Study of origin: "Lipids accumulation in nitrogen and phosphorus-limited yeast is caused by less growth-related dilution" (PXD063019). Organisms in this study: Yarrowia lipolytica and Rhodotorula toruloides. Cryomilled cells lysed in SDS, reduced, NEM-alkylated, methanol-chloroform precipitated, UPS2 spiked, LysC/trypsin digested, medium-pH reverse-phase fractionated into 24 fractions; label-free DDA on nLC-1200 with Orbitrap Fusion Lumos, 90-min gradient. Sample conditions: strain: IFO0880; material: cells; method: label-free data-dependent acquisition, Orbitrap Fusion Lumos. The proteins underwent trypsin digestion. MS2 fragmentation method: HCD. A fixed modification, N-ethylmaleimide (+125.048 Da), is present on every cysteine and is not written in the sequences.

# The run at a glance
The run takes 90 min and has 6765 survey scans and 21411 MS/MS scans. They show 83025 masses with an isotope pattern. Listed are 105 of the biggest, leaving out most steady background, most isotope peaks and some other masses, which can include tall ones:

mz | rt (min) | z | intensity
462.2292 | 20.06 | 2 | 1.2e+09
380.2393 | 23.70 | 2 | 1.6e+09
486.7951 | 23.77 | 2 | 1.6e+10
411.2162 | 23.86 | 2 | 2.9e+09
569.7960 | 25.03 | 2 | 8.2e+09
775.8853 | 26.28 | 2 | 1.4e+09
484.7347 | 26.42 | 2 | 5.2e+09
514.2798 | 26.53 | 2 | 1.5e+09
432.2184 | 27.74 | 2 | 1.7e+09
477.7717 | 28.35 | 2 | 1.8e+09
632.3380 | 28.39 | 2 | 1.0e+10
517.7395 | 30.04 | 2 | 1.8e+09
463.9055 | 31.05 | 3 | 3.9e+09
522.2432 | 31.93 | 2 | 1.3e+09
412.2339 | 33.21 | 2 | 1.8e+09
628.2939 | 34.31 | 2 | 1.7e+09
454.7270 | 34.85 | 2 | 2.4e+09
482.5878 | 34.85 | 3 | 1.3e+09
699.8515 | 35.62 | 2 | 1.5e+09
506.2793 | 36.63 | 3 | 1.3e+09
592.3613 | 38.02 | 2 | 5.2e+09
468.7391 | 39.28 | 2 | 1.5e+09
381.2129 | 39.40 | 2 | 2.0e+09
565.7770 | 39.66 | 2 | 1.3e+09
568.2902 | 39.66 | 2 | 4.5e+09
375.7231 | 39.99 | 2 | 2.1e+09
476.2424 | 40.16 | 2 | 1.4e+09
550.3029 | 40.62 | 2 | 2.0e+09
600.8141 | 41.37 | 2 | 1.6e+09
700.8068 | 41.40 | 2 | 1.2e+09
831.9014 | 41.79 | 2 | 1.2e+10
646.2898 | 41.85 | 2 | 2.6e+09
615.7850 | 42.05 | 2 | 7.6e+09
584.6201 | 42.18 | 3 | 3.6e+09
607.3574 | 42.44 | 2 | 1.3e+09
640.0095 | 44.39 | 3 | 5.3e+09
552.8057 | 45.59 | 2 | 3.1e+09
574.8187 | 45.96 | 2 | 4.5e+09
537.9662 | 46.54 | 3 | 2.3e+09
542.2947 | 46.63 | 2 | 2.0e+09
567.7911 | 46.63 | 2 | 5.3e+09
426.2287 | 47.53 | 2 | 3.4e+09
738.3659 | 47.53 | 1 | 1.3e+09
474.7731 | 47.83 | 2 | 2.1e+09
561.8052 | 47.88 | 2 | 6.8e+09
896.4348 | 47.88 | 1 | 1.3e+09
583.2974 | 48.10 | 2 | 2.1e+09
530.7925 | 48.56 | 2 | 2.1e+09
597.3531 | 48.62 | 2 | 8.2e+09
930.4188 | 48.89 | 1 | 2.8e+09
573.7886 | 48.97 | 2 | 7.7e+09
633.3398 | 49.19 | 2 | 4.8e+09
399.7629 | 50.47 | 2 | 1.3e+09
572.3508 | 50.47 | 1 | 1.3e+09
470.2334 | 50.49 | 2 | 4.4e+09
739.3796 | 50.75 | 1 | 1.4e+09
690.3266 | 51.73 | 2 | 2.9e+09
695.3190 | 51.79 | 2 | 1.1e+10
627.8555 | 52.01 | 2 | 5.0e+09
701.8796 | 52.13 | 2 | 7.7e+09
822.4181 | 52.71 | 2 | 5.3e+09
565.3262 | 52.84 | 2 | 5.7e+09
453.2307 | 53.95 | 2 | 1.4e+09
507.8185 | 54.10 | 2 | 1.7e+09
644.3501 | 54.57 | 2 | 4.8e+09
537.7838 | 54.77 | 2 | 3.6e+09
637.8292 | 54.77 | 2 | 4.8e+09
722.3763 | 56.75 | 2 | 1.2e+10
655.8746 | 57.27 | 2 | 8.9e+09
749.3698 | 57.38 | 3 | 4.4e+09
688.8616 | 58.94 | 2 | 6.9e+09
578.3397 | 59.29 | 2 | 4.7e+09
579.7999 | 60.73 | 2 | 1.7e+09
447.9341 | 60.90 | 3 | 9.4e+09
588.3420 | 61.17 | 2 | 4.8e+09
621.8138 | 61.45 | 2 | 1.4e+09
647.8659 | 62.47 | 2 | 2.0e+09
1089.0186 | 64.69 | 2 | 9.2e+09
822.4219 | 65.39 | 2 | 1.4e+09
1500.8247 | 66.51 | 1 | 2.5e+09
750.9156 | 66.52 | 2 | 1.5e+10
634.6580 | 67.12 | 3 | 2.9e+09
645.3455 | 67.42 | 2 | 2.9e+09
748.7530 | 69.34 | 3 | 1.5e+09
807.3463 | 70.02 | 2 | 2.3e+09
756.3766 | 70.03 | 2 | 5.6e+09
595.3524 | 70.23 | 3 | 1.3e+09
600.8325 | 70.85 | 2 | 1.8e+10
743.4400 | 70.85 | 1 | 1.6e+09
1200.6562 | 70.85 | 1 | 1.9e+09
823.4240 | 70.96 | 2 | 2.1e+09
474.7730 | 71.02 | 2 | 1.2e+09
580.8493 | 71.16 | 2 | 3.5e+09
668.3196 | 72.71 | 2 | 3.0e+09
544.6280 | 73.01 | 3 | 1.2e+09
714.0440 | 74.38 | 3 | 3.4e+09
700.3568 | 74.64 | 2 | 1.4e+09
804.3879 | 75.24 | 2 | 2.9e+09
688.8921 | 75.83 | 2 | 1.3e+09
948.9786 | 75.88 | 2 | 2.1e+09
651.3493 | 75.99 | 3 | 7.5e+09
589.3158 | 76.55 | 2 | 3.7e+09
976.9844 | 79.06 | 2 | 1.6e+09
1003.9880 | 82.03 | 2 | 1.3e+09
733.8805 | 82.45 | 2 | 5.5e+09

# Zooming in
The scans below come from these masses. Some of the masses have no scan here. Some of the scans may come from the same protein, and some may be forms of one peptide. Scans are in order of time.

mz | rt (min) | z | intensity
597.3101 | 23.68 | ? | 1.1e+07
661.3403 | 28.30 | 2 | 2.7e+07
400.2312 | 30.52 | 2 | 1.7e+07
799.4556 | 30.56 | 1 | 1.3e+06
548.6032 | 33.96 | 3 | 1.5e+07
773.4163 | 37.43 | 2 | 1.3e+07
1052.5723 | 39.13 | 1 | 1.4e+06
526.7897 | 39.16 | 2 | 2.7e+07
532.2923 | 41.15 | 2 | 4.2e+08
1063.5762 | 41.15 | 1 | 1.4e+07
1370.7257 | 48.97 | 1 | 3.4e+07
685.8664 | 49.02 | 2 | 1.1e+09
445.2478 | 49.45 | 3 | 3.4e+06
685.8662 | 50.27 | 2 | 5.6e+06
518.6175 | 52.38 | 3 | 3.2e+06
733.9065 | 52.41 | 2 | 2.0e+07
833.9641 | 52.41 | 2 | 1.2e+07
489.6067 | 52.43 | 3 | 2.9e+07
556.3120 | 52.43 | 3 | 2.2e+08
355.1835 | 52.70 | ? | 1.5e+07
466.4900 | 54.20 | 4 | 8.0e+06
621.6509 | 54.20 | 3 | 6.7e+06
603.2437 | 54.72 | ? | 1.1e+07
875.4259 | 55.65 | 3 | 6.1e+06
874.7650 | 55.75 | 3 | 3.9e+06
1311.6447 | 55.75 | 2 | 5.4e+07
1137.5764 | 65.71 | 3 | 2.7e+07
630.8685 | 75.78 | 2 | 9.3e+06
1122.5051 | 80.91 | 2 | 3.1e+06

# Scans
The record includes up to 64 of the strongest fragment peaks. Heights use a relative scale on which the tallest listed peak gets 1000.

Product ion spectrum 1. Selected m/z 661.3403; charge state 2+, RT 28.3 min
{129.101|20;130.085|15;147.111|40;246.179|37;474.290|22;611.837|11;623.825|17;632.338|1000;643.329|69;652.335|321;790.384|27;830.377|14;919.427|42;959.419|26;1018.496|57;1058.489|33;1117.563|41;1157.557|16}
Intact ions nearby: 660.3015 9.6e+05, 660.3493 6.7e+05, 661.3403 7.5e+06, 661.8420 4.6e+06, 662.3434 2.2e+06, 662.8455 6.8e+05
Ion assignments: 632.338 = y6 | 652.335 = precursor-H2O^2
Putative IDs:
1. LNVEYASAEAVR (prob. 40%)
Source protein: BY PROTMAP: gi|342320997|gb|EGU12935.1| Rnp24p [Rhodotorula glutinis ATCC 204091] (FGENESH: predicted gene_5.437, A0A0K3CIH6), if the peptide is right

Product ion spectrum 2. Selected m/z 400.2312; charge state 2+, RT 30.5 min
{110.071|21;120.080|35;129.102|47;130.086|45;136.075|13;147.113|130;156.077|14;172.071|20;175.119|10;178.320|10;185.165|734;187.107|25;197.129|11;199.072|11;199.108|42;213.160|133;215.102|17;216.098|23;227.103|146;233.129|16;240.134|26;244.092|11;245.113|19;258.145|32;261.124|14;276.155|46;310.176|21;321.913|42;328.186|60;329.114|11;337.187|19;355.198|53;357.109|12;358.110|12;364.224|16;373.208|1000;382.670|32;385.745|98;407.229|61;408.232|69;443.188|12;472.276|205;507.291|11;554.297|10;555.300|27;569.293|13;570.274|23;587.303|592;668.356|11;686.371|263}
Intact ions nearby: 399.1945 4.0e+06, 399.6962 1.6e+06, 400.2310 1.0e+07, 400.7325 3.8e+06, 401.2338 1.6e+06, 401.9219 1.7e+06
Ion assignments: 147.113 = y1 | 276.155 = y2 | 373.208 = y3 | 472.276 = y4 | 587.303 = y5 | 686.371 = y6 | 213.160 = b2 | 328.186 = b3 | 129.102 = y1-H2O | 130.086 = y1-NH3 | 258.145 = y2-H2O | 355.198 = y3-H2O | 569.293 = y5-H2O | 570.274 = y5-NH3 | 668.356 = y6-H2O | 310.176 = b3-H2O | 185.165 = a2 | 187.107 = int. VD-CO | 197.129 = int. VP | 199.108 = int. PE-CO | 215.102 = int. VD | 227.103 = int. PE
Putative IDs:
1. LVDVPEK (prob. 99%)
Source protein: BY PROTMAP: gi|472587676|gb|EMS25172.1| acetoacetate-CoA synthase [Rhodosporidium toruloides NP11] gi|647398732|emb|CDR42925.1| RHTO0S07e05556g1_1 [Rhodosporidium toruloides] (FGENESH: predicted gene_7.163, A0A0K3CH44)

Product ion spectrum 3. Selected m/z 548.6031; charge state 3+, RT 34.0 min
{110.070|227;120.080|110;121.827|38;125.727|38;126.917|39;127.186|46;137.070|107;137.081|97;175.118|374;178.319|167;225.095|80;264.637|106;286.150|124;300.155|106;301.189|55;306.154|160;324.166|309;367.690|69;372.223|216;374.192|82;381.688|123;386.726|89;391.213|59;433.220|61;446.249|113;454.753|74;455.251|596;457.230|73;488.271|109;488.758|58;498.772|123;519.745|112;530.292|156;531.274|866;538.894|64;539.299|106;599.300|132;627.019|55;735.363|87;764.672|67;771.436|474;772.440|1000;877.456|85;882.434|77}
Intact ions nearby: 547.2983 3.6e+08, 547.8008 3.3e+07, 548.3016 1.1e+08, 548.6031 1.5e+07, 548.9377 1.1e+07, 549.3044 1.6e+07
Ion assignments: 372.223 = y3 | 735.363 = y6 | 882.434 = y7 | 457.230 = b3 | 264.637 = b4^2 | 599.300 = b5 | 300.155 = b5^2 | 381.688 = b6^2 | 519.745 = b8^2 | 110.070 = H immonium | 120.080 = F immonium
Putative IDs:
1. RYHAAYFEAYPQK (prob. 99%)
Source protein: BY PROTMAP: gi|472587676|gb|EMS25172.1| acetoacetate-CoA synthase [Rhodosporidium toruloides NP11] gi|647398732|emb|CDR42925.1| RHTO0S07e05556g1_1 [Rhodosporidium toruloides] (FGENESH: predicted gene_7.163, A0A0K3CH44)

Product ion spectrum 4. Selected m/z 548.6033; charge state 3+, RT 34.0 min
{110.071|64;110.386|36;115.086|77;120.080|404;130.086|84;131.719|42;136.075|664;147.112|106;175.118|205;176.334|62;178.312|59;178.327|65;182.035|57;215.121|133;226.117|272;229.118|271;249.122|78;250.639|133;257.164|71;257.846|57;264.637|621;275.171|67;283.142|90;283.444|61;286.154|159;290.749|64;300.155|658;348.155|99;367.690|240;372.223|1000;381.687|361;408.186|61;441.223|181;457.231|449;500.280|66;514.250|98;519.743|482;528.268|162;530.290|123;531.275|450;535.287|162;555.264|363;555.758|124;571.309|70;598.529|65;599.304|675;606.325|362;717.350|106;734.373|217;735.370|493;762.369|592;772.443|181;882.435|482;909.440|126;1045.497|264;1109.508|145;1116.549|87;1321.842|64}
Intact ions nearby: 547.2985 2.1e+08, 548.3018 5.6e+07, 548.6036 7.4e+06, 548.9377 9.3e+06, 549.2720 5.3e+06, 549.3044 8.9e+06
The same precursor as scan 3 and at about the same time. Shared peaks include scan 3's b4^2, b5, b5^2, b6^2, b8^2, y3, y6 and y7.
Ion assignments: 147.112 = y1 | 275.171 = y2 | 372.223 = y3 | 535.287 = y4 | 606.325 = y5 | 735.370 = y6 | 882.435 = y7 | 1045.497 = y8 | 457.231 = b3 | 229.118 = b3^2 | 528.268 = b4 | 264.637 = b4^2 | 599.304 = b5 | 300.155 = b5^2 | 762.369 = b6 | 381.687 = b6^2 | 909.440 = b7 | 519.743 = b8^2 | 1109.508 = b9 | 555.264 = b9^2 | 130.086 = y1-NH3 | 717.350 = y6-H2O | 514.250 = y8-H2O^2 | 571.309 = a5 | 734.373 = a6 | 226.117 = int. PQ | 348.155 = int. FEA | 110.071 = H immonium | 120.080 = F immonium | 136.075 = Y immonium
Putative IDs:
1. RYHAAYFEAYPQK (prob. 99%)
Source protein: BY PROTMAP: gi|472587676|gb|EMS25172.1| acetoacetate-CoA synthase [Rhodosporidium toruloides NP11] gi|647398732|emb|CDR42925.1| RHTO0S07e05556g1_1 [Rhodosporidium toruloides] (FGENESH: predicted gene_7.163, A0A0K3CH44)

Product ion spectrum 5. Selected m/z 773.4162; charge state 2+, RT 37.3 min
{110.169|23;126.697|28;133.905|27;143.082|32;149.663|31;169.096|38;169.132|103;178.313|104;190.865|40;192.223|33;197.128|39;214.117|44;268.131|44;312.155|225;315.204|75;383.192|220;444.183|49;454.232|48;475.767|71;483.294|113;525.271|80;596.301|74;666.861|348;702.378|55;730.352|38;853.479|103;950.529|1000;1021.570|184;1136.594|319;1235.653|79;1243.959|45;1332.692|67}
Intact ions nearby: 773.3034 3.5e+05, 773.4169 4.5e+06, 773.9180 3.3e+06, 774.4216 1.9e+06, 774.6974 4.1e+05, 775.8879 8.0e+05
Ion assignments: 315.204 = y3 | 483.294 = y5 | 853.479 = y9 | 950.529 = y10 | 475.767 = y10^2 | 1021.570 = y11 | 1136.594 = y12 | 1235.653 = y13 | 1332.692 = y14 | 666.861 = y14^2 | 702.378 = y15^2 | 143.082 = b2 | 214.117 = b3 | 525.271 = b6 | 596.301 = b7 | 169.096 = int. AP | 169.132 = int. PV-CO | 197.128 = int. PV | 312.155 = int. PVD | 383.192 = int. APVD
Putative IDs:
1. AAAPVDAPPATTPAPAK (prob. 99%)
Source protein: BY PROTMAP: gi|472582498|gb|EMS20184.1| B-block binding subunit of TFIIIC family protein [Rhodosporidium toruloides NP11] gi|647402374|emb|CDR48628.1| RHTO0S19e01068g1_1 [Rhodosporidium toruloides] (FGENESH: predicted gene_13.186, A0A0K3CPW1)

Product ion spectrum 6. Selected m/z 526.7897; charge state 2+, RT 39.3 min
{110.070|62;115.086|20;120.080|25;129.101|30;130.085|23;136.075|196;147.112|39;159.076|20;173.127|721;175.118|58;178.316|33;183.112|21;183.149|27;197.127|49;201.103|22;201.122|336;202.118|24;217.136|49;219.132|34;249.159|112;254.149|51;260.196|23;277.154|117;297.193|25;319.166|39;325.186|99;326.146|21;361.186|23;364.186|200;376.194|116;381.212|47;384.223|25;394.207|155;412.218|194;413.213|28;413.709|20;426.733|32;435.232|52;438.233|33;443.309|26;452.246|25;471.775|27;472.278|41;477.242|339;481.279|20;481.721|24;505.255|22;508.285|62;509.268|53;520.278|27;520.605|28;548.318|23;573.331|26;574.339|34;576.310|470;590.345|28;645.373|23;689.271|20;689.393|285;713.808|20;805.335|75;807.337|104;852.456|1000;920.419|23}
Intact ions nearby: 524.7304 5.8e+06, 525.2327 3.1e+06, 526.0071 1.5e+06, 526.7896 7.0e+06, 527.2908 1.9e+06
Ion assignments: 175.118 = y1 | 376.194 = y4 | 477.242 = y5 | 576.310 = y6 | 689.393 = y7 | 852.456 = y8 | 426.733 = y8^2 | 201.122 = b2 | 364.186 = b3 | 183.112 = b2-H2O | 173.127 = a2 | 159.076 = int. TG | 249.159 = int. YL-CO | 277.154 = int. YL | 136.075 = Y immonium
Putative IDs:
1. TVYLVTGGSR (prob. 99%)
Source protein: Aflatoxin biosynthesis ketoreductase nor-1 (FGENESH: predicted gene_1.47, A0A0K3CAK8)

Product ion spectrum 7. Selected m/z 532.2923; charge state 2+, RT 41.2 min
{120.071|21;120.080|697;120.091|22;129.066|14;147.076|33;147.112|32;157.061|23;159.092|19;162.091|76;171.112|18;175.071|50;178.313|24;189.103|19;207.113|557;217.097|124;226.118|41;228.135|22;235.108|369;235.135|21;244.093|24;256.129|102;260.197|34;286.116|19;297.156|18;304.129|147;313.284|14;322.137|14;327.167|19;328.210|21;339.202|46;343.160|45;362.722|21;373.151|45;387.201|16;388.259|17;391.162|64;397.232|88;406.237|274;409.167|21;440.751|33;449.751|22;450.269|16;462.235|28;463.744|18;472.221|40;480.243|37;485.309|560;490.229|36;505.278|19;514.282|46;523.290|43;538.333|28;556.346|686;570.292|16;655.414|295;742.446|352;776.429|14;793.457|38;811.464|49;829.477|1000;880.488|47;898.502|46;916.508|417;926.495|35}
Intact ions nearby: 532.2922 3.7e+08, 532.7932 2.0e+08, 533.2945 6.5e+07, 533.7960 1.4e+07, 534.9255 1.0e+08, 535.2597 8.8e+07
Ion assignments: 147.112 = y1 | 260.197 = y2 | 388.259 = y3 | 485.309 = y4 | 556.346 = y5 | 655.414 = y6 | 328.210 = y6^2 | 742.446 = y7 | 829.477 = y8 | 916.508 = y9 | 235.108 = b2 | 322.137 = b3 | 409.167 = b4 | 362.722 = y7-H2O^2 | 811.464 = y8-H2O | 406.237 = y8-H2O^2 | 898.502 = y9-H2O | 449.751 = y9-H2O^2 | 217.097 = b2-H2O | 304.129 = b3-H2O | 391.162 = b4-H2O | 490.229 = b5-H2O | 207.113 = a2 | 523.290 = precursor-H2O^2 | 147.076 = int. SS-CO | 157.061 = int. SS-H2O | 171.112 = int. VA | 175.071 = int. SS | 226.118 = int. PQ | 297.156 = int. APQ | 339.202 = int. PQL | 120.080 = F immonium
Putative IDs:
1. FSSSVAPQLK (prob. 99%)
Source protein: MICOS complex subunit MIC60 (FGENESH: predicted gene_1.532, A0A0K3CBZ7)

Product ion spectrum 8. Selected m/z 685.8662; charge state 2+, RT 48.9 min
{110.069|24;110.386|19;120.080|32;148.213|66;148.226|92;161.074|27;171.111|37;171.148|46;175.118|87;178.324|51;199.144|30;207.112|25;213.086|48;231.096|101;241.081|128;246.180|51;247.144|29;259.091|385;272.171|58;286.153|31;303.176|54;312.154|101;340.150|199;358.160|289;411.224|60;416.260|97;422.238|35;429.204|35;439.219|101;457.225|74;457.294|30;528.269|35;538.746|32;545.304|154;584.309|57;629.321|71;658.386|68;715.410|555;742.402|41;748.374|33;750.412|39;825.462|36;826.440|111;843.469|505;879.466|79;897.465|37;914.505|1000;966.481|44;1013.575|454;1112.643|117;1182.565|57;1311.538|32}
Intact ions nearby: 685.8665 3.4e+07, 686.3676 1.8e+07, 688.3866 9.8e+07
Ion assignments: 175.118 = y1 | 303.176 = y2 | 416.260 = y3 | 545.304 = y4 | 658.386 = y5 | 715.410 = y6 | 843.469 = y7 | 422.238 = y7^2 | 914.505 = y8 | 1013.575 = y9 | 1112.643 = y10 | 259.091 = b2 | 358.160 = b3 | 457.225 = b4 | 528.269 = b5 | 826.440 = b8 | 286.153 = y2-NH3 | 825.462 = y7-H2O | 897.465 = y8-NH3 | 241.081 = b2-H2O | 340.150 = b3-H2O | 439.219 = b4-H2O | 231.096 = a2 | 171.111 = int. VA | 171.148 = int. VV-CO | 199.144 = int. VV
Putative IDs:
1. EEVVAQGIELQR (prob. 99%)
Source protein: MICOS complex subunit MIC60 (FGENESH: predicted gene_1.532, A0A0K3CBZ7)

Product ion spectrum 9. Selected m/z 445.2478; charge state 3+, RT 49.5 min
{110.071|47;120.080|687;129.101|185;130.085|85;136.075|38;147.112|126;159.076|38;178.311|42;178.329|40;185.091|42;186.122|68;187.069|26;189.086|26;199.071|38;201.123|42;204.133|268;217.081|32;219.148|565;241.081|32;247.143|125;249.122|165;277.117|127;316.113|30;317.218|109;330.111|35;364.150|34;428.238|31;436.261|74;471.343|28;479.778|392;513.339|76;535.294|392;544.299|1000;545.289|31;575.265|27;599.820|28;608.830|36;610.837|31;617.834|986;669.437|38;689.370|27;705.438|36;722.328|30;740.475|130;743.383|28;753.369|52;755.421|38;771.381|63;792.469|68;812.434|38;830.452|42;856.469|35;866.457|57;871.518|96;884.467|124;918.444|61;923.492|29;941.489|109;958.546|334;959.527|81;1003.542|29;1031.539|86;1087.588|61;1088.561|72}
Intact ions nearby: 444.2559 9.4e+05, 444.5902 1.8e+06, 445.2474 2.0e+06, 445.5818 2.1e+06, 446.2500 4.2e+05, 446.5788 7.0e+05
Ion assignments: 147.112 = y1 | 204.133 = y2 | 317.218 = y3 | 513.339 = y5 | 669.437 = y6 | 740.475 = y7 | 871.518 = y8 | 436.261 = y8^2 | 958.546 = y9 | 479.778 = y9^2 | 1087.588 = y10 | 544.299 = y10^2 | 617.834 = y11^2 | 247.143 = b2 | 918.444 = b8 | 129.101 = y1-H2O | 130.085 = y1-NH3 | 186.122 = y2-H2O | 535.294 = y10-H2O^2 | 608.830 = y11-H2O^2 | 219.148 = a2 | 189.086 = int. ES-CO | 199.071 = int. ES-H2O | 217.081 = int. ES | 249.122 = int. FE-CO | 277.117 = int. FE | 364.150 = int. FES | 120.080 = F immonium
Putative IDs:
1. VFESMARPVLGK (prob. 99%)
Source protein: BY PROTMAP: gi|472584913|gb|EMS22488.1| fungal specific transcription factor [Rhodosporidium toruloides NP11] gi|647400951|emb|CDR46826.1| RHTO0S13e02300g1_1 [Rhodosporidium toruloides] (FGENESH: predicted gene_16.152, A0A0K3CRX2)

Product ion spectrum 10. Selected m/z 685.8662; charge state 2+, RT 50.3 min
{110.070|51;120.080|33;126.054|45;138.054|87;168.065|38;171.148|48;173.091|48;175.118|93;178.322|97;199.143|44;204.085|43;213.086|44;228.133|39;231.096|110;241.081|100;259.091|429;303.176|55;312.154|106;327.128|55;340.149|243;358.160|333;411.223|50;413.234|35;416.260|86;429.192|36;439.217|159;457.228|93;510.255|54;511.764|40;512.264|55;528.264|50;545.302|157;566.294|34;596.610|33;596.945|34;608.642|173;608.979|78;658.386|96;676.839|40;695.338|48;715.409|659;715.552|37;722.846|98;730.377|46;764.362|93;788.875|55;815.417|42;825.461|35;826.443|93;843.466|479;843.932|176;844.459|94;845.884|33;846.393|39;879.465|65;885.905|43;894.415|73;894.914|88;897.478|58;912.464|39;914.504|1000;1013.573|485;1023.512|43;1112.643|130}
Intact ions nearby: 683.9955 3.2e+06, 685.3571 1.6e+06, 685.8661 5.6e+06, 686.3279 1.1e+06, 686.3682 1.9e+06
Same precursor as scan 8. The peaks in common include scan 8's y3, y4, y5, y6, y7, y8, y9 and y10.
Ion assignments: 175.118 = y1 | 303.176 = y2 | 416.260 = y3 | 545.302 = y4 | 658.386 = y5 | 715.409 = y6 | 843.466 = y7 | 914.504 = y8 | 1013.573 = y9 | 1112.643 = y10 | 259.091 = b2 | 358.160 = b3 | 457.228 = b4 | 528.264 = b5 | 825.461 = y7-H2O | 413.234 = y7-H2O^2 | 897.478 = y8-NH3 | 241.081 = b2-H2O | 340.149 = b3-H2O | 439.217 = b4-H2O | 510.255 = b5-H2O | 695.338 = b7-H2O | 231.096 = a2 | 171.148 = int. VV-CO | 199.143 = int. VV
Putative IDs:
1. EEVVAQGIELQR (prob. 99%)
Source protein: MICOS complex subunit MIC60 (FGENESH: predicted gene_1.532, A0A0K3CBZ7)

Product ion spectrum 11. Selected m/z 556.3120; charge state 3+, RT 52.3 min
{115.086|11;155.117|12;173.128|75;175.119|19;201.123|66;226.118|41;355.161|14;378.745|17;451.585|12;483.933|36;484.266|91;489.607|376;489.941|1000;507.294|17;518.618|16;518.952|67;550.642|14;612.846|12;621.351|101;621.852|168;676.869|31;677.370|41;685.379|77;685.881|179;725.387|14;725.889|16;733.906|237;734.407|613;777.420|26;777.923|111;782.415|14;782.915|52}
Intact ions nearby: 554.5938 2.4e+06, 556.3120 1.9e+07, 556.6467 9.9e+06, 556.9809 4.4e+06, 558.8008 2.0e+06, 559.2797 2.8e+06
Ion assignments: 175.119 = y1 | 378.745 = y6^2 | 507.294 = y8^2 | 621.351 = y10^2 | 685.379 = y11^2 | 733.906 = y12^2 | 489.607 = y12^3 | 777.420 = y13^2 | 518.618 = y13^3 | 201.123 = b2 | 676.869 = y11-NH3^2 | 725.387 = y12-NH3^2 | 173.128 = a2 | 355.161 = int. PQE | 677.370 = y11-NH3^2 13C | 725.889 = y12-NH3^2 13C
Putative IDs:
1. LSPQEVQELQALRR (prob. 99%)
Source protein: Mitochondrial ribosomal protein subunit L20-domain containing protein (AAT19DRAFT_9632, A0A2T0A2S9)

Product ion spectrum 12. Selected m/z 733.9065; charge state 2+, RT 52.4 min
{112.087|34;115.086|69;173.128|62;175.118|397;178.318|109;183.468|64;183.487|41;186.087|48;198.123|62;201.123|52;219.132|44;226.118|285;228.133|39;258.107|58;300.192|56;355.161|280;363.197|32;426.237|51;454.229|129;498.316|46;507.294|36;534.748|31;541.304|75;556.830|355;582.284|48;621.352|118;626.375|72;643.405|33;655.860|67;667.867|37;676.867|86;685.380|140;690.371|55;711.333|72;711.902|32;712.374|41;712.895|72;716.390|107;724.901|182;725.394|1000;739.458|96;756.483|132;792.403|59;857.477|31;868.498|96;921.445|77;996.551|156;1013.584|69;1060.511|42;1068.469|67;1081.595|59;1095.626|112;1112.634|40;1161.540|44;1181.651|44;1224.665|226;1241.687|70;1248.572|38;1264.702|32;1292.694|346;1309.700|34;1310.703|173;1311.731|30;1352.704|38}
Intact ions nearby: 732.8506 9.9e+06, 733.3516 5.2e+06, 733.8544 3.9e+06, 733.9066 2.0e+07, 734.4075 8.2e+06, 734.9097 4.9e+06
Against scan 11, this peptide measures about 200.12 Da lighter. The two peak together, so the shorter may have broken off the longer in the ion source. Shared peaks include that scan's y1, y8^2, y10^2 and y11^2.
Ion assignments: 175.118 = y1 | 643.405 = y5 | 756.483 = y6 | 1013.584 = y8 | 507.294 = y8^2 | 556.830 = y9^2 | 1241.687 = y10 | 621.352 = y10^2 | 685.380 = y11^2 | 226.118 = b2 | 355.161 = b3 | 454.229 = b4 | 582.284 = b5 | 711.333 = b6 | 1292.694 = b11 | 498.316 = y4-NH3 | 626.375 = y5-NH3 | 739.458 = y6-NH3 | 868.498 = y7-NH3 | 996.551 = y8-NH3 | 1095.626 = y9-NH3 | 1224.665 = y10-NH3 | 676.867 = y11-NH3^2 | 198.123 = a2 | 426.237 = a4 | 1264.702 = a11 | 724.901 = precursor-H2O^2 | 725.394 = precursor-NH3^2 | 228.133 = int. VQ | 258.107 = int. QE | 112.087 = R-NH3 immonium
Putative IDs:
1. PQEVQELQALRR (prob. 99%)
Source protein: Mitochondrial ribosomal protein subunit L20-domain containing protein (AAT19DRAFT_9632, A0A2T0A2S9)

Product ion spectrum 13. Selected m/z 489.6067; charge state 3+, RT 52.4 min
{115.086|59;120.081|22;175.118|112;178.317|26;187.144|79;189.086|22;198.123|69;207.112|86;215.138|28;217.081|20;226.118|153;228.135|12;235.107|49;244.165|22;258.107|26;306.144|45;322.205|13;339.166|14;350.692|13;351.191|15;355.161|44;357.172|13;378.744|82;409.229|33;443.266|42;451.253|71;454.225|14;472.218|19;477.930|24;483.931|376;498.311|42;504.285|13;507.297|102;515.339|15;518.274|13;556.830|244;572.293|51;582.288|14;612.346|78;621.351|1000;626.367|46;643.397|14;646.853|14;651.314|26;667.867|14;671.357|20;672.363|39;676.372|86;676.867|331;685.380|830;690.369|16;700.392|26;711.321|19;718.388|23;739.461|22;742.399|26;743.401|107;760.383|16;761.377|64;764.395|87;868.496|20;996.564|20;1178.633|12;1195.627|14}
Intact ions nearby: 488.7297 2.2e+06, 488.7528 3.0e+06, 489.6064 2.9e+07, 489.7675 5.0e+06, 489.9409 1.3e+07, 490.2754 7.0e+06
Same neutral mass as scan 12, at another charge and at about the same time. The peaks in common include scan 12's b4, b5, y1, y5, y8^2, y9^2, y10^2 and y11^2.
Ion assignments: 175.118 = y1 | 515.339 = y4 | 643.397 = y5 | 322.205 = y5^2 | 378.744 = y6^2 | 443.266 = y7^2 | 507.297 = y8^2 | 556.830 = y9^2 | 621.351 = y10^2 | 685.380 = y11^2 | 226.118 = b2 | 355.161 = b3 | 454.225 = b4 | 582.288 = b5 | 646.853 = b11^2 | 498.311 = y4-NH3 | 626.367 = y5-NH3 | 739.461 = y6-NH3 | 868.496 = y7-NH3 | 996.564 = y8-NH3 | 612.346 = y10-H2O^2 | 676.372 = y11-H2O^2 | 676.867 = y11-NH3^2 | 198.123 = a2 | 483.931 = precursor-NH3^3 | 228.135 = int. VQ | 258.107 = int. QE
Putative IDs:
1. PQEVQELQALRR (prob. 99%)
Source protein: Mitochondrial ribosomal protein subunit L20-domain containing protein (AAT19DRAFT_9632, A0A2T0A2S9)

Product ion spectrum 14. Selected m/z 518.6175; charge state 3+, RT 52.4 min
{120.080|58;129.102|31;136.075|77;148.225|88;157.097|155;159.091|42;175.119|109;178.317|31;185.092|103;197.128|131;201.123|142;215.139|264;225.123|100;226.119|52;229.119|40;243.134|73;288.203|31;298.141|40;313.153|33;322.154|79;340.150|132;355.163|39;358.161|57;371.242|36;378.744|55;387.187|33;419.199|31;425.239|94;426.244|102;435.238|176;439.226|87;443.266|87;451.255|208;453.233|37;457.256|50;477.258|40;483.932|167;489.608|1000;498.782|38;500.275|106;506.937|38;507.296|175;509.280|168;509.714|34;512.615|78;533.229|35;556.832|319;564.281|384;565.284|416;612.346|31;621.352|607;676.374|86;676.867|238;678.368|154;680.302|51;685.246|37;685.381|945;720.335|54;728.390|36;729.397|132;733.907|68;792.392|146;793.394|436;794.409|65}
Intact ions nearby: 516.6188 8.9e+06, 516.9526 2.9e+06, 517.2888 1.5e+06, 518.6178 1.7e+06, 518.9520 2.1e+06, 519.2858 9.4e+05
Against scan 12, the neutral mass is about 87.03 Da heavier. The two peak together, so the shorter may have broken off the longer in the ion source. The peaks in common include that scan's y1, y8^2, y9^2, y10^2 and y11^2. Moved by the same mass: that scan's b2 to 313.153 (b3 here).
Ion assignments: 175.119 = y1 | 378.744 = y6^2 | 443.266 = y7^2 | 507.296 = y8^2 | 556.832 = y9^2 | 621.352 = y10^2 | 685.381 = y11^2 | 457.256 = y11^3 | 733.907 = y12^2 | 489.608 = y12^3 | 185.092 = b2 | 313.153 = b3 | 498.782 = y8-NH3^2 | 612.346 = y10-H2O^2 | 676.374 = y11-H2O^2 | 676.867 = y11-NH3^2 | 157.097 = a2 | 512.615 = precursor-H2O^3 | 355.163 = int. PQE
Putative IDs:
1. SPQEVQELQALRR (prob. 99%)
Source protein: Mitochondrial ribosomal protein subunit L20-domain containing protein (AAT19DRAFT_9632, A0A2T0A2S9)

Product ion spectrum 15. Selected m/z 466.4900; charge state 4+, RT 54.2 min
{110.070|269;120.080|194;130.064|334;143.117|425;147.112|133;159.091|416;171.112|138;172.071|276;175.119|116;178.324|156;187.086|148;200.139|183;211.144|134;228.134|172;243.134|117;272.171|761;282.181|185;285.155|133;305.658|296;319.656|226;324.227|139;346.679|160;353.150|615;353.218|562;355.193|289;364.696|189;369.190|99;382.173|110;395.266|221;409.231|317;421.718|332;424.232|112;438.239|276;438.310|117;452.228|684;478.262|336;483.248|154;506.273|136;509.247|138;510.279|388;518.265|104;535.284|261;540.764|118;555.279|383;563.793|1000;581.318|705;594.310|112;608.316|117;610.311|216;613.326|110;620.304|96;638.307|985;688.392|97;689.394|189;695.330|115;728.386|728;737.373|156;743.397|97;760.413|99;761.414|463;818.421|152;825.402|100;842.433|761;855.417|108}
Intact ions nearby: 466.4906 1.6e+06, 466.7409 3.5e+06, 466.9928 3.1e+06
Ion assignments: 175.119 = y1 | 272.171 = y2 | 409.231 = y3 | 510.279 = y4 | 581.318 = y5 | 728.386 = y6 | 364.696 = y6^2 | 842.433 = y7 | 421.718 = y7^2 | 478.262 = y8^2 | 535.284 = y9^2 | 563.793 = y10^2 | 613.326 = y11^2 | 452.228 = b5 | 638.307 = b6 | 319.656 = b6^2 | 737.373 = b7 | 369.190 = b7^2 | 825.402 = y7-NH3 | 555.279 = y10-NH3^2 | 620.304 = b6-H2O | 424.232 = a5 | 610.311 = a6 | 172.071 = int. GN | 200.139 = int. NL-CO | 228.134 = int. NL | 285.155 = int. GNL | 110.070 = H immonium | 120.080 = F immonium | 159.091 = W immonium
Putative IDs:
1. SAHGVWVGNLNFATHPR (prob. 99%)
Source protein: BY PROTMAP: gi|342320997|gb|EGU12935.1| Rnp24p [Rhodotorula glutinis ATCC 204091] (FGENESH: predicted gene_5.437, A0A0K3CIH6)

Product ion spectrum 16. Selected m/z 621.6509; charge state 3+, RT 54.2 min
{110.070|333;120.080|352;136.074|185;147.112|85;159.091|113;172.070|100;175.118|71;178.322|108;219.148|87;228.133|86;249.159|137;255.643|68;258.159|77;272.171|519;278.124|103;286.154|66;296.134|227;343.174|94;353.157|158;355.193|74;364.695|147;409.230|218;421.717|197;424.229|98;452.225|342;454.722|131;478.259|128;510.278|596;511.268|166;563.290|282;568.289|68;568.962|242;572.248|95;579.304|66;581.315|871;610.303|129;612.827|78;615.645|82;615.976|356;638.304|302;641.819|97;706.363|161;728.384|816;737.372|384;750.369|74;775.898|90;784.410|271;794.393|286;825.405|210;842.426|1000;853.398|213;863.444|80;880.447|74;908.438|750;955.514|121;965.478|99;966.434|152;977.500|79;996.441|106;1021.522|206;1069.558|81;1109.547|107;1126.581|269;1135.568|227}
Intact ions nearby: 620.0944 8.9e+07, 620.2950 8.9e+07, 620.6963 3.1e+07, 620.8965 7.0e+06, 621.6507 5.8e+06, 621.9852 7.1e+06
Same neutral mass as scan 15, in a different charge state and at about the same time. Recurring here: scan 15's y3, y4, y5, y6, y6^2, y7, y7^2 and y8^2.
Ion assignments: 175.118 = y1 | 272.171 = y2 | 409.230 = y3 | 510.278 = y4 | 255.643 = y4^2 | 581.315 = y5 | 728.384 = y6 | 364.695 = y6^2 | 842.426 = y7 | 421.717 = y7^2 | 955.514 = y8 | 478.259 = y8^2 | 1069.558 = y9 | 1126.581 = y10 | 706.363 = y12^2 | 784.410 = y14^2 | 568.962 = y15^3 | 296.134 = b3 | 353.157 = b4 | 452.225 = b5 | 638.304 = b6 | 737.372 = b7 | 794.393 = b8 | 908.438 = b9 | 454.722 = b9^2 | 1021.522 = b10 | 511.268 = b10^2 | 1135.568 = b11 | 568.289 = b11^2 | 641.819 = b12^2 | 825.405 = y7-NH3 | 1109.547 = y10-NH3 | 775.898 = y14-NH3^2 | 278.124 = b3-H2O | 424.229 = a5 | 880.447 = a9 | 615.645 = precursor-H2O^3 | 615.976 = precursor-NH3^3 | 172.070 = int. GN | 228.133 = int. NL | 258.159 = int. VW-CO | 286.154 = int. VW | 343.174 = int. GVW | 110.070 = H immonium | 120.080 = F immonium | 159.091 = W immonium
Putative IDs:
1. SAHGVWVGNLNFATHPR (prob. 99%)
Source protein: BY PROTMAP: gi|342320997|gb|EGU12935.1| Rnp24p [Rhodotorula glutinis ATCC 204091] (FGENESH: predicted gene_5.437, A0A0K3CIH6)

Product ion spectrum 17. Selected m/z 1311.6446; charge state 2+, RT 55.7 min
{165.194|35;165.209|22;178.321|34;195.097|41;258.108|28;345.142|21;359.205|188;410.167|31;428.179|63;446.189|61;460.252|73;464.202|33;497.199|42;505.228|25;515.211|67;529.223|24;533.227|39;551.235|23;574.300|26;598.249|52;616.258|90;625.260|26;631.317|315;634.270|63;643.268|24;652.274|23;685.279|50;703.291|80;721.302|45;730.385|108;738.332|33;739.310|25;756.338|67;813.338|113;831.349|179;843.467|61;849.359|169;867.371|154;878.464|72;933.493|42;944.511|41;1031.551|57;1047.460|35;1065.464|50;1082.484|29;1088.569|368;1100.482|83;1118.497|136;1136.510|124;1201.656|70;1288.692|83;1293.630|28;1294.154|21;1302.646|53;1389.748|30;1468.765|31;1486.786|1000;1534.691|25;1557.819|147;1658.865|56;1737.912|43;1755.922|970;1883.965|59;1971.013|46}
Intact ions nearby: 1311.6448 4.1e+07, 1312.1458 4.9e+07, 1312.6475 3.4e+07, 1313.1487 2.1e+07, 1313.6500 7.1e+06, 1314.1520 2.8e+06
Ion assignments: 359.205 = y3 | 460.252 = y4 | 574.300 = y5 | 631.317 = y6 | 730.385 = y7 | 843.467 = y8 | 944.511 = y9 | 1031.551 = y10 | 1088.569 = y11 | 1201.656 = y12 | 1288.692 = y13 | 1389.748 = y14 | 1486.786 = y15 | 1557.819 = y16 | 1658.865 = y17 | 1755.922 = y18 | 878.464 = y18^2 | 1883.965 = y19 | 1971.013 = y20 | 464.202 = b5 | 551.235 = b6 | 652.274 = b7 | 739.310 = b8 | 867.371 = b9 | 1065.464 = b11 | 1136.510 = b12 | 1468.765 = y15-H2O | 1737.912 = y18-H2O | 933.493 = y19-H2O^2 | 258.108 = b3-H2O | 345.142 = b4-H2O | 446.189 = b5-H2O | 533.227 = b6-H2O | 634.270 = b7-H2O | 721.302 = b8-H2O | 849.359 = b9-H2O | 1047.460 = b11-H2O | 1118.497 = b12-H2O | 1302.646 = precursor-H2O^2
Putative IDs:
1. SSTSTSTSQPTAPTSIGSTLVGNTPSR (prob. 99%)
Source protein: BY PROTMAP: gi|342320997|gb|EGU12935.1| Rnp24p [Rhodotorula glutinis ATCC 204091] (FGENESH: predicted gene_5.437, A0A0K3CIH6)

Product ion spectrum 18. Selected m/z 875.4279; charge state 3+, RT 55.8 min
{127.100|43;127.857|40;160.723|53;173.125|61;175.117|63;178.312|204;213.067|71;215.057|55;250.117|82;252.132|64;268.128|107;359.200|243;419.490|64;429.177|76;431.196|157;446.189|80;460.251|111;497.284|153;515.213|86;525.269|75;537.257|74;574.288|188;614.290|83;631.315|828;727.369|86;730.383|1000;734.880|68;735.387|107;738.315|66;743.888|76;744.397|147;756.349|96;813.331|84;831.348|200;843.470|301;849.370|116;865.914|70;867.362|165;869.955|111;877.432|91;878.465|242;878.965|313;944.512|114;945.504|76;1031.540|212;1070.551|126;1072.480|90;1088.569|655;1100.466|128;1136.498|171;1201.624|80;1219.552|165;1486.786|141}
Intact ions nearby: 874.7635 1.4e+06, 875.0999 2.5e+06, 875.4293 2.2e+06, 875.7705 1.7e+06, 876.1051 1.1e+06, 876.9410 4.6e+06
Ion assignments: 175.117 = y1 | 359.200 = y3 | 460.251 = y4 | 574.288 = y5 | 631.315 = y6 | 730.383 = y7 | 843.470 = y8 | 944.512 = y9 | 1031.540 = y10 | 1088.569 = y11 | 1486.786 = y15 | 743.888 = y15^2 | 878.465 = y18^2 | 867.362 = b9 | 1136.498 = b12 | 614.290 = y6-NH3 | 1070.551 = y11-H2O | 734.880 = y15-H2O^2 | 735.387 = y15-NH3^2 | 869.955 = y18-NH3^2 | 446.189 = b5-H2O | 849.370 = b9-H2O | 878.965 = y18^2 13C
Putative IDs:
1. SSTSTSTSQPTAPTSIGSTLVGNTPSR selected as M+2 (prob. 80%)
2. SSTSTSTSQ[Deamidated]PTAPTSIGSTLVGNTPSR selected as M+1 (prob. 10%)
A deamidated peptide is hard to tell from a heavier isotope of the unmodified one.
Source protein: BY PROTMAP: gi|342320997|gb|EGU12935.1| Rnp24p [Rhodotorula glutinis ATCC 204091] (FGENESH: predicted gene_5.437, A0A0K3CIH6)

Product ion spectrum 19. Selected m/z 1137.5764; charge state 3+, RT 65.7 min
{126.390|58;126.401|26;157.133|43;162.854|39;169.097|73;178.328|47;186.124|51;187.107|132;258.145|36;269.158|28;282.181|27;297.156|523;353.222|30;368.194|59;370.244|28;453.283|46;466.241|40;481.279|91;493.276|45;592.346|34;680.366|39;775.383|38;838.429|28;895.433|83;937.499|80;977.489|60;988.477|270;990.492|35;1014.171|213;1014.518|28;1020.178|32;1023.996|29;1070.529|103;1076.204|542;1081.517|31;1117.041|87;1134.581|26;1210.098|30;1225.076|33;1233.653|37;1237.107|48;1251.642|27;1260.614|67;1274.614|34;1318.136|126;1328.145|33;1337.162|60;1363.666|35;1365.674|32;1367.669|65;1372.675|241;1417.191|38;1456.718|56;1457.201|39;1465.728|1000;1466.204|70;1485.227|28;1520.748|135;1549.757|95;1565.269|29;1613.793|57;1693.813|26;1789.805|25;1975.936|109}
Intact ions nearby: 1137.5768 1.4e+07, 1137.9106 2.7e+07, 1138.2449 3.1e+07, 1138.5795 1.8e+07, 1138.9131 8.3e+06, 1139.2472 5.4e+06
Ion assignments: 187.107 = y2 | 258.145 = y3 | 1365.674 = y13 | 1549.757 = y15 | 775.383 = y15^2 | 1693.813 = y17 | 1975.936 = y20 | 988.477 = y20^2 | 1081.517 = y22^2 | 1117.041 = y23^2 | 1210.098 = y25^2 | 1260.614 = y26^2 | 1318.136 = y27^2 | 1367.669 = y28^2 | 1417.191 = y29^2 | 1465.728 = y30^2 | 1565.269 = y32^2 | 1613.793 = y33^2 | 1076.204 = y33^3 | 282.181 = b3 | 353.222 = b4 | 481.279 = b5 | 1520.748 = b31^2 | 169.097 = y2-H2O | 895.433 = y18-H2O^2 | 1456.718 = y30-H2O^2 | 1457.201 = y30-NH3^2 | 157.133 = a2 | 453.283 = a5 | 297.156 = int. PAQ | 493.276 = int. PAQPV | 592.346 = int. PAQPVV
Putative IDs:
1. ALPAQPVVDTSVASVPANGSPSPSSHDRLDSIAPA (prob. 99%)
Source protein: BY PROTMAP: gi|472584191|gb|EMS21797.1| RNA-binding protein [Rhodosporidium toruloides NP11] (FGENESH: predicted gene_10.115, A0A0K3CL48)

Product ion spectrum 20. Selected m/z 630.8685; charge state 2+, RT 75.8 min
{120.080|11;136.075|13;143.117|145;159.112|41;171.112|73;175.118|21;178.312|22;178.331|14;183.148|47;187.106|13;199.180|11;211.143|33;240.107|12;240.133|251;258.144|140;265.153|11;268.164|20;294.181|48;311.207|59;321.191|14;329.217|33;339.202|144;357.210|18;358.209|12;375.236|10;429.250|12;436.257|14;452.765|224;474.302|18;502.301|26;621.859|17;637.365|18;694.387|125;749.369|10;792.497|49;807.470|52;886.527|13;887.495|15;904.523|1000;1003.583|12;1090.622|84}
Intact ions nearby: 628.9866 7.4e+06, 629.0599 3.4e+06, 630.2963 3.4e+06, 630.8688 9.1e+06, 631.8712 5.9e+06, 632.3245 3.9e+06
Ion assignments: 175.118 = y1 | 375.236 = y3 | 474.302 = y4 | 637.365 = y5 | 694.387 = y6 | 807.470 = y7 | 904.523 = y8 | 452.765 = y8^2 | 1003.583 = y9 | 502.301 = y9^2 | 1090.622 = y10 | 171.112 = b2 | 258.144 = b3 | 357.210 = b4 | 358.209 = y3-NH3 | 887.495 = y8-NH3 | 240.133 = b3-H2O | 339.202 = b4-H2O | 436.257 = b5-H2O | 143.117 = a2 | 329.217 = a4 | 621.859 = precursor-H2O^2 | 159.112 = int. SV-CO | 183.148 = int. PL-CO | 187.106 = int. SV | 211.143 = int. PL | 268.164 = int. PLG | 136.075 = Y immonium
Putative IDs:
1. GISVPLGYVSLR (prob. 80%)
2. GLSVPLGYVSLR (prob. 20%)
These differ only by I and L, which have the same mass.
Source protein: MICOS complex subunit MIC60 (FGENESH: predicted gene_1.532, A0A0K3CBZ7)

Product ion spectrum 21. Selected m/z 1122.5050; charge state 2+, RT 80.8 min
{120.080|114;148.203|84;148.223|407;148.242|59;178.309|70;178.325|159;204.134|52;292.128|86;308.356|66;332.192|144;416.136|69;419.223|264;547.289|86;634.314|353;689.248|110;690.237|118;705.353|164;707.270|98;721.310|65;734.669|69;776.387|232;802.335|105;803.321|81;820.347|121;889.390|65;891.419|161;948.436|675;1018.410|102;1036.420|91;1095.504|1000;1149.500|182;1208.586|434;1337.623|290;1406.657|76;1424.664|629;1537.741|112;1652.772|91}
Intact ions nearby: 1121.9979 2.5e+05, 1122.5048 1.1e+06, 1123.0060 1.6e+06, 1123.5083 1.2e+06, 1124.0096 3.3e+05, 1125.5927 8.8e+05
Ion assignments: 204.134 = y2 | 332.192 = y4 | 419.223 = y5 | 634.314 = y7 | 705.353 = y8 | 776.387 = y9 | 891.419 = y10 | 948.436 = y11 | 1095.504 = y12 | 1208.586 = y13 | 1337.623 = y14 | 1424.664 = y15 | 1537.741 = y16 | 1652.772 = y17 | 292.128 = b3 | 820.347 = b8 | 1036.420 = b10 | 1149.500 = b11 | 1406.657 = y15-H2O | 689.248 = b7-H2O | 690.237 = b7-NH3 | 802.335 = b8-H2O | 803.321 = b8-NH3 | 1018.410 = b10-H2O | 120.080 = F immonium
Putative IDs:
1. SGFADNDLSEIFGDAASQSGAGK (prob. 99%)
Source protein: Putative vacuolar membrane protein (AAT19DRAFT_14184, A0A2T0AAY2)

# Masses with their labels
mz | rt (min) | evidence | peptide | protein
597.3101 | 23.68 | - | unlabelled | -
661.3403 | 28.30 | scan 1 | LNVEYASAEAVR (only a guess) | BY PROTMAP: gi|342320997|gb|EGU12935.1| Rnp24p [Rhodotorula glutinis ATCC 204091] (A0A0K3CIH6), if the peptide is right
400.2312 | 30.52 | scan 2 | LVDVPEK | BY PROTMAP: gi|472587676|gb|EMS25172.1| acetoacetate-CoA synthase [Rhodosporidium toruloides NP11] gi|647398732|emb|CDR42925.1| RHTO0S07e05556g1_1 [Rhodosporidium toruloides] (A0A0K3CH44)
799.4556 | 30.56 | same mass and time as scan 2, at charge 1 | LVDVPEK | BY PROTMAP: gi|472587676|gb|EMS25172.1| acetoacetate-CoA synthase [Rhodosporidium toruloides NP11] gi|647398732|emb|CDR42925.1| RHTO0S07e05556g1_1 [Rhodosporidium toruloides] (A0A0K3CH44)
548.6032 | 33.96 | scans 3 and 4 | RYHAAYFEAYPQK | BY PROTMAP: gi|472587676|gb|EMS25172.1| acetoacetate-CoA synthase [Rhodosporidium toruloides NP11] gi|647398732|emb|CDR42925.1| RHTO0S07e05556g1_1 [Rhodosporidium toruloides] (A0A0K3CH44)
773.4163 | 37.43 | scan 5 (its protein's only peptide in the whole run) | AAAPVDAPPATTPAPAK | BY PROTMAP: gi|472582498|gb|EMS20184.1| B-block binding subunit of TFIIIC family protein [Rhodosporidium toruloides NP11] gi|647402374|emb|CDR48628.1| RHTO0S19e01068g1_1 [Rhodosporidium toruloides] (A0A0K3CPW1) (rests on one peptide)
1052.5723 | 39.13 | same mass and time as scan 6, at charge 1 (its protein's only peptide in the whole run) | TVYLVTGGSR | Aflatoxin biosynthesis ketoreductase nor-1 (A0A0K3CAK8) (rests on one peptide)
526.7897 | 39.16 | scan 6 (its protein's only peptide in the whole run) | TVYLVTGGSR | Aflatoxin biosynthesis ketoreductase nor-1 (A0A0K3CAK8) (rests on one peptide)
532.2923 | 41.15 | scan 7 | FSSSVAPQLK | MICOS complex subunit MIC60 (A0A0K3CBZ7)
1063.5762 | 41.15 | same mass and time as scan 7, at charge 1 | FSSSVAPQLK | MICOS complex subunit MIC60 (A0A0K3CBZ7)
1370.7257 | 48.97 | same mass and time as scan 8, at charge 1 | EEVVAQGIELQR | MICOS complex subunit MIC60 (A0A0K3CBZ7)
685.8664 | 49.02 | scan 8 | EEVVAQGIELQR | MICOS complex subunit MIC60 (A0A0K3CBZ7)
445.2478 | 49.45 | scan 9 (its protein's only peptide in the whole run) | VFESMARPVLGK | BY PROTMAP: gi|472584913|gb|EMS22488.1| fungal specific transcription factor [Rhodosporidium toruloides NP11] gi|647400951|emb|CDR46826.1| RHTO0S13e02300g1_1 [Rhodosporidium toruloides] (A0A0K3CRX2) (rests on one peptide)
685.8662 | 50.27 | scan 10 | EEVVAQGIELQR | MICOS complex subunit MIC60 (A0A0K3CBZ7)
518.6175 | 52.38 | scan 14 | SPQEVQELQALRR | Mitochondrial ribosomal protein subunit L20-domain containing protein (A0A2T0A2S9)
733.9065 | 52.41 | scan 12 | PQEVQELQALRR | Mitochondrial ribosomal protein subunit L20-domain containing protein (A0A2T0A2S9)
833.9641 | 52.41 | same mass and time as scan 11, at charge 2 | LSPQEVQELQALRR | Mitochondrial ribosomal protein subunit L20-domain containing protein (A0A2T0A2S9)
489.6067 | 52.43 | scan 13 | PQEVQELQALRR | Mitochondrial ribosomal protein subunit L20-domain containing protein (A0A2T0A2S9)
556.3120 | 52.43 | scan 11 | LSPQEVQELQALRR | Mitochondrial ribosomal protein subunit L20-domain containing protein (A0A2T0A2S9)
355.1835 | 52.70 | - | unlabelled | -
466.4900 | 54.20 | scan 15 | SAHGVWVGNLNFATHPR | BY PROTMAP: gi|342320997|gb|EGU12935.1| Rnp24p [Rhodotorula glutinis ATCC 204091] (A0A0K3CIH6)
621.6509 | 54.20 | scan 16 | SAHGVWVGNLNFATHPR | BY PROTMAP: gi|342320997|gb|EGU12935.1| Rnp24p [Rhodotorula glutinis ATCC 204091] (A0A0K3CIH6)
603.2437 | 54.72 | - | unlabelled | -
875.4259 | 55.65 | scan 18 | SSTSTSTSQPTAPTSIGSTLVGNTPSR selected as M+2 (uncertain) | BY PROTMAP: gi|342320997|gb|EGU12935.1| Rnp24p [Rhodotorula glutinis ATCC 204091] (A0A0K3CIH6)
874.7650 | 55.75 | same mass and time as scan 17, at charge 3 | SSTSTSTSQPTAPTSIGSTLVGNTPSR | BY PROTMAP: gi|342320997|gb|EGU12935.1| Rnp24p [Rhodotorula glutinis ATCC 204091] (A0A0K3CIH6)
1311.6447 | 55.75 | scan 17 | SSTSTSTSQPTAPTSIGSTLVGNTPSR | BY PROTMAP: gi|342320997|gb|EGU12935.1| Rnp24p [Rhodotorula glutinis ATCC 204091] (A0A0K3CIH6)
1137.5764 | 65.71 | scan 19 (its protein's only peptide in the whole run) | ALPAQPVVDTSVASVPANGSPSPSSHDRLDSIAPA | BY PROTMAP: gi|472584191|gb|EMS21797.1| RNA-binding protein [Rhodosporidium toruloides NP11] (A0A0K3CL48) (rests on one peptide)
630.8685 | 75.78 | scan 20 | GISVPLGYVSLR (I or L uncertain) | MICOS complex subunit MIC60 (A0A0K3CBZ7)
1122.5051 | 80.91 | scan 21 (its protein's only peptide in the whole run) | SGFADNDLSEIFGDAASQSGAGK | Putative vacuolar membrane protein (A0A2T0AAY2) (rests on one peptide)

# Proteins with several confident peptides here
- Scans 2, 3 and 4: 2 peptides of BY PROTMAP: gi|472587676|gb|EMS25172.1| acetoacetate-CoA synthase [Rhodosporidium toruloides NP11] gi|647398732|emb|CDR42925.1| RHTO0S07e05556g1_1 [Rhodosporidium toruloides] (FGENESH: predicted gene_7.163, A0A0K3CH44). These scans cover residues 516-528 and 686-692 of its 695 residues.
- Scans 7, 8, 10 and 20: 3 peptides of MICOS complex subunit MIC60 (FGENESH: predicted gene_1.532, A0A0K3CBZ7). These scans cover residues 88-99, 465-476 and 598-607 of its 709 residues.
- Scans 11, 12, 13 and 14: 3 peptides of Mitochondrial ribosomal protein subunit L20-domain containing protein (AAT19DRAFT_9632, A0A2T0A2S9). These scans cover residues 167-180 of its 253 residues.
- Scans 15, 16, 17 and 18: 2 peptides of BY PROTMAP: gi|342320997|gb|EGU12935.1| Rnp24p [Rhodotorula glutinis ATCC 204091] (FGENESH: predicted gene_5.437, A0A0K3CIH6). These scans cover residues 122-165 of its 581 residues. Scan 1 may belong here too.